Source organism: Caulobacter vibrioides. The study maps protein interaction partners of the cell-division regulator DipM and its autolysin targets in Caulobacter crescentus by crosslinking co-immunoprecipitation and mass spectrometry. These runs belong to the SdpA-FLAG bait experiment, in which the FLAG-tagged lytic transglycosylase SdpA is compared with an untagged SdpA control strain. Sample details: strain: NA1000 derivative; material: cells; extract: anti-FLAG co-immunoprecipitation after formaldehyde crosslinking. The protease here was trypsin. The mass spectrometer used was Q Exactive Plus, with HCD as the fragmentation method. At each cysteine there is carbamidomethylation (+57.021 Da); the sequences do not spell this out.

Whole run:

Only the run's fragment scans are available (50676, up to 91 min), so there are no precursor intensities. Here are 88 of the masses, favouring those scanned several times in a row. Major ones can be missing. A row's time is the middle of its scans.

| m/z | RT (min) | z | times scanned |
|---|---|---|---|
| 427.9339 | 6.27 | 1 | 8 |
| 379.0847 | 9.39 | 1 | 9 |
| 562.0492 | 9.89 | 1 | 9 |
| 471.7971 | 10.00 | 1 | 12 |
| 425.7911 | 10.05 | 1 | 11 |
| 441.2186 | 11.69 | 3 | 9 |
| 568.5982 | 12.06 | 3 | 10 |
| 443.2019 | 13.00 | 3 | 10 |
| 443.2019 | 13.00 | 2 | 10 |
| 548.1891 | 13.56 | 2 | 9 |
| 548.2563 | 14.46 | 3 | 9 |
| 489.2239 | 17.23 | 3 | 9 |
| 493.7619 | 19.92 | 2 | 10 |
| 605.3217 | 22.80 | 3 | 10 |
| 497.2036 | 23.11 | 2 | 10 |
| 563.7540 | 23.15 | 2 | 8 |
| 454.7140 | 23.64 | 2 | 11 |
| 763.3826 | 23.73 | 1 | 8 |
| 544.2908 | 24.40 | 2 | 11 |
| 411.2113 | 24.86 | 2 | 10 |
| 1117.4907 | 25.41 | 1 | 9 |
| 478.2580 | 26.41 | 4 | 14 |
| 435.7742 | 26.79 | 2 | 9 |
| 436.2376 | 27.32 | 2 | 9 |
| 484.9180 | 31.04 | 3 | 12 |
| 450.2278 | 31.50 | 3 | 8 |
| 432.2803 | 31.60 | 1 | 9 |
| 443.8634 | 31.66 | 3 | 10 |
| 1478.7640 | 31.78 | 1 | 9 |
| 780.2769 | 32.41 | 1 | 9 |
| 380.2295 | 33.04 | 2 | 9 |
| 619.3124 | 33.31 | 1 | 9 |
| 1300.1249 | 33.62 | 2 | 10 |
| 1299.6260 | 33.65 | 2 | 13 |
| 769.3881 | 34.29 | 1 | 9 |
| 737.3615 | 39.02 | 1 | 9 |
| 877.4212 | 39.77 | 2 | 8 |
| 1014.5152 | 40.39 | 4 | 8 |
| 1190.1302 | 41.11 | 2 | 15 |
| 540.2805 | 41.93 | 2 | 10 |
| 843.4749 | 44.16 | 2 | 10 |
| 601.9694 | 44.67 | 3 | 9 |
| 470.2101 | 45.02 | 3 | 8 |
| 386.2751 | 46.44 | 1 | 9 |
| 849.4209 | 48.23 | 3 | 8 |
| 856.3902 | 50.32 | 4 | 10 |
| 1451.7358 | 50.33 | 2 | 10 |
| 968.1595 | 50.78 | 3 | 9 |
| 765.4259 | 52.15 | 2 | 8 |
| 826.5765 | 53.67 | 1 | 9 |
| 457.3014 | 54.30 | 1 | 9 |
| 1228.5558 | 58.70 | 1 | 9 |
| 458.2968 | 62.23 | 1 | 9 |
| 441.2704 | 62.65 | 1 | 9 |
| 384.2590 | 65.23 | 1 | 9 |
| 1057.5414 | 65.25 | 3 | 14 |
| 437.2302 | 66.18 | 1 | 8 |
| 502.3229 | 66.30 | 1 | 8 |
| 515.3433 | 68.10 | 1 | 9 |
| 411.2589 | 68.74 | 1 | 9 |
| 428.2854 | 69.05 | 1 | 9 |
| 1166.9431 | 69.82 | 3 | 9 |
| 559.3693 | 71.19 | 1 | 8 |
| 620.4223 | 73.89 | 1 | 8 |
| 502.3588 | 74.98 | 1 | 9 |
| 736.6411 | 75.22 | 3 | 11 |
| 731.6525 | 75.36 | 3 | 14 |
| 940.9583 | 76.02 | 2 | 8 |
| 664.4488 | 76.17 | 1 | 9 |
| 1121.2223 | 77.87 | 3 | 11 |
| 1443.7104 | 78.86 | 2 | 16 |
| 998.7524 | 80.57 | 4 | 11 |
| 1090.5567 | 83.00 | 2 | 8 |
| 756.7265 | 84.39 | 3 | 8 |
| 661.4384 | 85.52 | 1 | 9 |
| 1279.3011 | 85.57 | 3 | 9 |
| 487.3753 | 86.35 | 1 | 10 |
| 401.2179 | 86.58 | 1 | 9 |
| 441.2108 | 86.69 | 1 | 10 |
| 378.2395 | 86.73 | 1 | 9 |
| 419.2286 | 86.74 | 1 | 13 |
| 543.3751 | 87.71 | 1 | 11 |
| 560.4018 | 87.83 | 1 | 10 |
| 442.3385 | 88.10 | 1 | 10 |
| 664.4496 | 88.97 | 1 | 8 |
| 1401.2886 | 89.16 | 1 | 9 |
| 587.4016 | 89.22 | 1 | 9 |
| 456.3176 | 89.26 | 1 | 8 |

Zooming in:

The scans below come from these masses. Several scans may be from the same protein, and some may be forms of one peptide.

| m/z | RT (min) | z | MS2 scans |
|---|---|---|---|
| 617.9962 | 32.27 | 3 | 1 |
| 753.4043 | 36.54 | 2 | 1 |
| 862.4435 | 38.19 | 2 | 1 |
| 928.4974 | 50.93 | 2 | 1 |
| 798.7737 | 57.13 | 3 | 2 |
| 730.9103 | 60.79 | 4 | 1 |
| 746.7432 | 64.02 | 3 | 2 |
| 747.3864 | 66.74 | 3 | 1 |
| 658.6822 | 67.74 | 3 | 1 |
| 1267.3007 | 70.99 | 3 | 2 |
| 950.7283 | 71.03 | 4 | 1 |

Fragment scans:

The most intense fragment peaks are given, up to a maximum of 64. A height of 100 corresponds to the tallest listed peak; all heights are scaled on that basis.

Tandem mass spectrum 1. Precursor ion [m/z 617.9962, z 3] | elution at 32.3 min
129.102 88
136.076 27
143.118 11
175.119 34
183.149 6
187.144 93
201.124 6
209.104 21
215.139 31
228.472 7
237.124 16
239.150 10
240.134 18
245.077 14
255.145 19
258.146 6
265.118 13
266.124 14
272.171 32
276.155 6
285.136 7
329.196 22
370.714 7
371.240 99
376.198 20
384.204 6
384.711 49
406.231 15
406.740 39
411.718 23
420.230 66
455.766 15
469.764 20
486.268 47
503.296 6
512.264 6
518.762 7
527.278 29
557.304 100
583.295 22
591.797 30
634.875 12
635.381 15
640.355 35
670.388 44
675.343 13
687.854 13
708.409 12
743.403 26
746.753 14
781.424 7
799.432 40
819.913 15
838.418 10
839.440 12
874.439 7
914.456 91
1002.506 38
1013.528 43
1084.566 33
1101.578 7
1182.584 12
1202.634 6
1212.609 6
Shortlist: {"KQVFHQAVDELADVPR": "99%"}
From: Organic solvent resistance transport system Ttg2D protein (CCNA_03807, A0A0H3CD94)
Peak assignments:
175.119: y1
239.150: b2-H2O
240.134: b2-NH3
245.077: internal-DE
255.145: y2-NH3
266.124: internal-HQ
272.171: y2
285.136: internal-FH
371.240: y3
376.198: b6-NH3²⁺
384.204: internal-VFH
384.711: b6²⁺
411.718: b7-NH3²⁺
420.230: b7²⁺
469.764: b8²⁺
486.268: y4
503.296: b4
512.264: internal-QVFH
518.762: b9-NH3²⁺
527.278: b9²⁺
557.304: y5
591.797: b10²⁺
640.355: b5
670.388: y6
675.343: y12²⁺
781.424: y7-H2O
799.432: y7
914.456: y8
1013.528: y9
1084.566: y10
1182.584: b10
1212.609: y11

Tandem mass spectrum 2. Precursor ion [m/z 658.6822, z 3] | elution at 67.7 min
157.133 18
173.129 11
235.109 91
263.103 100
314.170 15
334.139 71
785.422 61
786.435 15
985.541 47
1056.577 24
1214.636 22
Shortlist: {"DFALEALSAASITATHLSR": "90%"}
From: Argininosuccinate lyase (argH, Q9A683)
Peak assignments:
235.109: a2
263.103: b2
314.170: internal-ALE
334.139: b3
785.422: y7
985.541: y9
1056.577: y10
1214.636: y12

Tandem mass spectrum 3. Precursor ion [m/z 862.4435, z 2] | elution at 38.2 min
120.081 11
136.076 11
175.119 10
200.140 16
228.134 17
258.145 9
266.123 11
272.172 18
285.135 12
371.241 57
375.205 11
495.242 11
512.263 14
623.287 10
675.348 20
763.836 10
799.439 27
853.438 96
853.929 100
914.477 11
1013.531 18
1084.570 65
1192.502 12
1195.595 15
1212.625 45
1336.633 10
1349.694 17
Compared with scan 1, the neutral mass is about 128.09 Da lighter. Shared peaks include that scan's y1, y2, y3, y7, y9, y10, y11 and y12²⁺. Moved by the same mass: scan 1's b4 to 375.205 (b3 here), b5 to 512.263 (b4 here).
Shortlist: {"QVFHQAVDELADVPR": "99%"}
From: Organic solvent resistance transport system Ttg2D protein (CCNA_03807, A0A0H3CD94)
Peak assignments:
120.081: imm F
175.119: y1
200.140: a2
228.134: b2
266.123: internal-HQ
272.172: y2
285.135: internal-FH
371.241: y3
375.205: b3
495.242: b4-NH3
512.263: b4
623.287: b5-NH3
675.348: y12²⁺
799.439: y7
853.438: precursor-H2O²⁺
853.929: precursor-NH3²⁺
1013.531: y9
1084.570: y10
1195.595: y11-NH3
1212.625: y11
1336.633: b12-NH3
1349.694: y12

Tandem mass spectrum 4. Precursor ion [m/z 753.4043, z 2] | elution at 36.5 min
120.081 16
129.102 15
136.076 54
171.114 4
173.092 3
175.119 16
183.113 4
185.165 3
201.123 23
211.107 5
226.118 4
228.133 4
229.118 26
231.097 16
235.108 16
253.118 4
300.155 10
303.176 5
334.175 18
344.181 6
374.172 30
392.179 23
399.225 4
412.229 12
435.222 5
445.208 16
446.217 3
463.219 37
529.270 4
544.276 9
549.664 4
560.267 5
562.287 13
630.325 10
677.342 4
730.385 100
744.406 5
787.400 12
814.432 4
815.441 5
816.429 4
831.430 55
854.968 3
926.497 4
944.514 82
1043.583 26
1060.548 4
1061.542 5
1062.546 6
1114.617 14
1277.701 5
Shortlist: {"EVYAVLTPAASAASR": "99%"}
From: Argininosuccinate lyase (argH, Q9A683)
Peak assignments:
136.076: imm Y
171.114: internal-AV
175.119: y1
201.123: a2
211.107: b2-H2O
229.118: b2
235.108: internal-YA
334.175: internal-VYA
374.172: b3-H2O
392.179: b3
435.222: a4
445.208: b4-H2O
463.219: b4
544.276: b5-H2O
562.287: b5
730.385: y8
831.430: y9
926.497: b9-H2O
944.514: b9
1043.583: y11
1114.617: y12

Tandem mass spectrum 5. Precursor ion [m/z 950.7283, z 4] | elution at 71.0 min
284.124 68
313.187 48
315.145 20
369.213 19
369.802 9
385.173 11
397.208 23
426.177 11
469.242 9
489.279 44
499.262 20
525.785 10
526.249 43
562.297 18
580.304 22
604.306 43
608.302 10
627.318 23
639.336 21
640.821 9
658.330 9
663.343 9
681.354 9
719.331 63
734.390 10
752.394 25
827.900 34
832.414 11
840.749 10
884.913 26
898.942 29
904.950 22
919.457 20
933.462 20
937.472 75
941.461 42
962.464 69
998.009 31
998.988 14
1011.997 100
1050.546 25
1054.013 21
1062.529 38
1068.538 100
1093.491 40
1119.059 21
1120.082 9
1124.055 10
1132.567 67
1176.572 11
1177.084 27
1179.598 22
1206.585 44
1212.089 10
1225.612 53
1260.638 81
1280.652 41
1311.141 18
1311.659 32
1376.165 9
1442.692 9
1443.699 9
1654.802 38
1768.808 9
Shortlist: {"ATGPGPVTAGQIETPADIEILNPDHVLCTLDDGASVR": "99%"}
From: DNA-directed RNA polymerase subunit alpha (rpoA, B8H4F8)
Peak assignments:
284.124: internal-PAD
369.213: internal-PVTA
385.173: internal-TPAD
397.208: internal-PADI
489.279: y5
526.249: internal-PADIE
562.297: b7-H2O
580.304: b7
604.306: y6
639.336: internal-PADIEI
663.343: b8-H2O
681.354: b8
719.331: y7
734.390: b9-H2O
752.394: b9
827.900: y15²⁺
832.414: y8
840.749: y23³⁺
884.913: y16²⁺
919.457: b11-H2O
933.462: y9
937.472: b11
941.461: y17²⁺
998.009: y18²⁺
1050.546: b12
1054.013: y19-NH3²⁺
1062.529: y19²⁺
1093.491: y10
1119.059: y20²⁺
1176.572: y21²⁺
1179.598: b13
1206.585: y11
1212.089: y22²⁺
1260.638: y23²⁺
1280.652: b14
1311.141: y24²⁺
1442.692: y13
1443.699: y13 iso1
1654.802: y15
1768.808: y16

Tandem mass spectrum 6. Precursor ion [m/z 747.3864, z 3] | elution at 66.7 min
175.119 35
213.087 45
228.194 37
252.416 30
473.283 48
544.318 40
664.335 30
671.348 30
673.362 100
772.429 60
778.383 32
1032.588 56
Shortlist: {"HVEGQLNPDAFFLVEAGALGR": "90%"}
From: DNA-directed DNA polymerase (CCNA_03867, A0A0H3CCP5)
Peak assignments:
175.119: y1
213.087: internal-PD
473.283: y5
544.318: y6
664.335: b6
673.362: y7
772.429: y8
778.383: b7
1032.588: y10

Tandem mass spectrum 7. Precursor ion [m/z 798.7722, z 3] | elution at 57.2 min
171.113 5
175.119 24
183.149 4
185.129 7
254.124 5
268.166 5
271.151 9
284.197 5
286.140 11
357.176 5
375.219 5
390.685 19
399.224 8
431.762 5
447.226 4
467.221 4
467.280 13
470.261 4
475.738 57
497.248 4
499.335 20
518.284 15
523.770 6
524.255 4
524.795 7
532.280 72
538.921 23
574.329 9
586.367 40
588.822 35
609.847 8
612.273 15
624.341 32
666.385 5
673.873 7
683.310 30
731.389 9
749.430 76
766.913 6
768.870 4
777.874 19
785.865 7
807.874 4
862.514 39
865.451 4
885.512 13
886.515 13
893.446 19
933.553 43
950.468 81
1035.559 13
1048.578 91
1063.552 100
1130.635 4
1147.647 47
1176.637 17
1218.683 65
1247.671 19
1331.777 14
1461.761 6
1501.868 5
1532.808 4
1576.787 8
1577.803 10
Shortlist: {"NRPEDAPIGLIAVDALYSPVKR": "90%"}
From: DNA-directed RNA polymerase subunit alpha (rpoA, B8H4F8)
Peak assignments:
171.113: internal-IG
175.119: y1
185.129: internal-IA
254.124: b2-NH3
268.166: internal-PIG
271.151: b2
284.197: internal-IGL
286.140: internal-AVD
357.176: internal-AVDA
375.219: y6²⁺
390.685: b7²⁺
399.224: internal-IAVD
431.762: y7²⁺
447.226: b8²⁺
467.221: b9-NH3²⁺
467.280: y8²⁺
475.738: b9²⁺
497.248: b4
499.335: y4
523.770: b10-NH3²⁺
524.795: y9²⁺
532.280: b10²⁺
574.329: y10²⁺
586.367: y5
588.822: b11²⁺
609.847: y11²⁺
612.273: b5
624.341: b12²⁺
666.385: y12²⁺
673.873: b13²⁺
683.310: b6
731.389: b14²⁺
749.430: y6
766.913: b15²⁺
862.514: y7
865.451: a8
893.446: b8
933.553: y8
950.468: b9
1035.559: a10
1048.578: y9
1063.552: b10
1147.647: y10
1176.637: b11
1218.683: y11
1247.671: b12
1331.777: y12
1461.761: b14
1501.868: y14
1532.808: b15

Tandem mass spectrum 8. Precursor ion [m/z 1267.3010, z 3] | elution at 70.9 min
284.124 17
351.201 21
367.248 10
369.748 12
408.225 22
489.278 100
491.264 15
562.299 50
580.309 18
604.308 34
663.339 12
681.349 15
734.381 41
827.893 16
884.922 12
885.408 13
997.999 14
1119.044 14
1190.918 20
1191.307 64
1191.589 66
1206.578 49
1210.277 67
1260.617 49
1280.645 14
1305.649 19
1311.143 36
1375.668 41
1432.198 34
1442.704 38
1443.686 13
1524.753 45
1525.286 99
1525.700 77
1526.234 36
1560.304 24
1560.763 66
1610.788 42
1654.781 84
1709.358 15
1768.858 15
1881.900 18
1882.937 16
The same neutral mass as scan 5, in a different charge state and at about the same time. Shared peaks include scan 5's y13, y15, y15²⁺, y16²⁺, y18²⁺, y20²⁺, y23²⁺ and y24²⁺.
Shortlist: {"ATGPGPVTAGQIETPADIEILNPDHVLCTLDDGASVR": "90%"}
From: DNA-directed RNA polymerase subunit alpha (rpoA, B8H4F8)
Peak assignments:
284.124: internal-PAD
351.201: internal-PGPV
489.278: y5
562.299: b7-H2O
580.309: b7
604.308: y6
663.339: b8-H2O
681.349: b8
734.381: b9-H2O
827.893: y15²⁺
884.922: y16²⁺
997.999: y18²⁺
1119.044: y20²⁺
1206.578: y11
1260.617: y23²⁺
1280.645: b14
1305.649: y12
1311.143: y24²⁺
1375.668: y25²⁺
1432.198: y26²⁺
1442.704: y13
1524.753: y28²⁺
1610.788: y30²⁺
1654.781: y15
1768.858: y16
1881.900: y17

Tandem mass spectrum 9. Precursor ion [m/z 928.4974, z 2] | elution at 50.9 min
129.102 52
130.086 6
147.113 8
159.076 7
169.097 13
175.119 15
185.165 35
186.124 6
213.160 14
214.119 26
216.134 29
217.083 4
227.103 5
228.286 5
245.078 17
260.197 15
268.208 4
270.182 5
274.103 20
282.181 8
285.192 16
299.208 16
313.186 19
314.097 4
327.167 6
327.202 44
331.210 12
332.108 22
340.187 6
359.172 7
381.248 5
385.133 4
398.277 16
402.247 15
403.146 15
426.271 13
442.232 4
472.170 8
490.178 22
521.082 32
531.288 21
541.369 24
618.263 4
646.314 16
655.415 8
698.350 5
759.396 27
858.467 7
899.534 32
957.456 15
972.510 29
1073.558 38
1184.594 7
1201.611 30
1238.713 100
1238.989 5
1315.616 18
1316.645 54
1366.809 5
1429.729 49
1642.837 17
Shortlist: {"SADESKPELPFNPALLK": "99%"}
From: DNA-directed RNA polymerase subunit alpha (rpoA, B8H4F8)
Peak assignments:
129.102: y1-H2O
130.086: y1-NH3
147.113: y1
159.076: b2
260.197: y2
274.103: b3
282.181: internal-PAL
313.186: internal-SKP
314.097: internal-DES-H2O
332.108: internal-DES
340.187: internal-PEL
359.172: internal-PFN
385.133: b4-H2O
403.146: b4
442.232: internal-ESKP
472.170: b5-H2O
490.178: b5
541.369: y5
655.415: y6
698.350: internal-PELPFN
899.534: y8
957.456: b9
1238.713: y11
1315.616: b12
1366.809: y12
Probable second peptide in the scan: IVGGVLDQTNVLDEAGVR [z=2] - y1 175.119, b2 213.160, b3 270.182, b4 327.202, y3 331.210, y4 402.247, b5 426.271, y5 531.288, y6 646.314, y7 759.396, y8 858.467, y9 972.510, y10 1073.558, y11 1201.611, y12 1316.645, y13 1429.729, y16 1642.837

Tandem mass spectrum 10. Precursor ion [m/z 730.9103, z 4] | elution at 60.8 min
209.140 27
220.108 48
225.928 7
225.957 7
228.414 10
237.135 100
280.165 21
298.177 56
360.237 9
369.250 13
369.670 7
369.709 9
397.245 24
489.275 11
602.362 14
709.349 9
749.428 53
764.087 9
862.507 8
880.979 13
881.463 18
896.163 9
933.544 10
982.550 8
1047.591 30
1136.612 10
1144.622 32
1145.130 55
Shortlist: {"VHPSLVPLDHPLAQAGGALNALFIEGKR": "90%"}
From: Homoserine dehydrogenase (CCNA_01447, A0A0H3C7Y3)
Peak assignments:
209.140: a2
237.135: b2
280.165: internal-PSL-H2O
298.177: internal-PSL
360.237: y3
397.245: internal-PSLV
489.275: y4
602.362: y5
749.428: y6
862.507: y7
880.979: b18²⁺
933.544: y8
1047.591: y9
1144.622: y22²⁺
1145.130: y22²⁺ iso1

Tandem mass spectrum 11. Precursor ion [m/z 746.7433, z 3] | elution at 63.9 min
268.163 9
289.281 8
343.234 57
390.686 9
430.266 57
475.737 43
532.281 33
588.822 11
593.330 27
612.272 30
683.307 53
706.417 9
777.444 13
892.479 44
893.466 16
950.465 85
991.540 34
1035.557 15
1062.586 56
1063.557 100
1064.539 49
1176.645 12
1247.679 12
Relative to scan 7, this peptide measures about 156.09 Da lighter. Recurring here: that scan's b7²⁺, b9, b9²⁺, b10, b10²⁺, b11, b11²⁺ and b12. Shifted by that mass: that scan's y6 to 593.330 (y5 here), y7 to 706.417 (y6 here), y9 to 892.479 (y8 here), y10 to 991.540 (y9 here), y11 to 1062.586 (y10 here).
Shortlist: {"NRPEDAPIGLIAVDALYSPVK": "99%"}
From: DNA-directed RNA polymerase subunit alpha (rpoA, B8H4F8)
Peak assignments:
343.234: y3
390.686: b7²⁺
430.266: y4
475.737: b9²⁺
532.281: b10²⁺
588.822: b11²⁺
593.330: y5
612.272: b5
683.307: b6
706.417: y6
777.444: y7
892.479: y8
950.465: b9
991.540: y9
1035.557: a10
1062.586: y10
1063.557: b10
1176.645: b11
1247.679: b12

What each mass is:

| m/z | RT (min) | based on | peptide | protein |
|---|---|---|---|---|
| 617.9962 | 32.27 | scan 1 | KQVFHQAVDELADVPR | Organic solvent resistance transport system Ttg2D protein (A0A0H3CD94) |
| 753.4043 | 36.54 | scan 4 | EVYAVLTPAASAASR | argH |
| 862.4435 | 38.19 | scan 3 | QVFHQAVDELADVPR | Organic solvent resistance transport system Ttg2D protein (A0A0H3CD94) |
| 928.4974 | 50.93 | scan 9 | SADESKPELPFNPALLK | rpoA |
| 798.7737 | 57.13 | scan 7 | NRPEDAPIGLIAVDALYSPVKR | rpoA |
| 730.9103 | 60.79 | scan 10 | VHPSLVPLDHPLAQAGGALNALFIEGKR | Homoserine dehydrogenase (A0A0H3C7Y3) |
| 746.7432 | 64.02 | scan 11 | NRPEDAPIGLIAVDALYSPVK | rpoA |
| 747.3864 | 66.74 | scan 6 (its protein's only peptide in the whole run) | HVEGQLNPDAFFLVEAGALGR | DNA-directed DNA polymerase (A0A0H3CCP5) (rests on one peptide) |
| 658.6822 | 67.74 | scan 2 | DFALEALSAASITATHLSR | argH |
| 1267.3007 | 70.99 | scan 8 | ATGPGPVTAGQIETPADIEILNPDHVLCTLDDGASVR | rpoA |
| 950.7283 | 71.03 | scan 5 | ATGPGPVTAGQIETPADIEILNPDHVLCTLDDGASVR | rpoA |

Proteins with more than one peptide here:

- Scans 1 and 3: 2 peptides of Organic solvent resistance transport system Ttg2D protein (CCNA_03807, A0A0H3CD94). These scans cover residues 73-88 of its 220 residues.
- Scans 2 and 4: 2 peptides of Argininosuccinate lyase (argH, Q9A683). These scans cover residues 230-248 and 418-432 of its 455 residues.
- Scans 5, 7, 8, 9 and 11: 4 peptides of DNA-directed RNA polymerase subunit alpha (rpoA, B8H4F8). These scans cover residues 107-143, 160-181 and 240-256 of its 338 residues.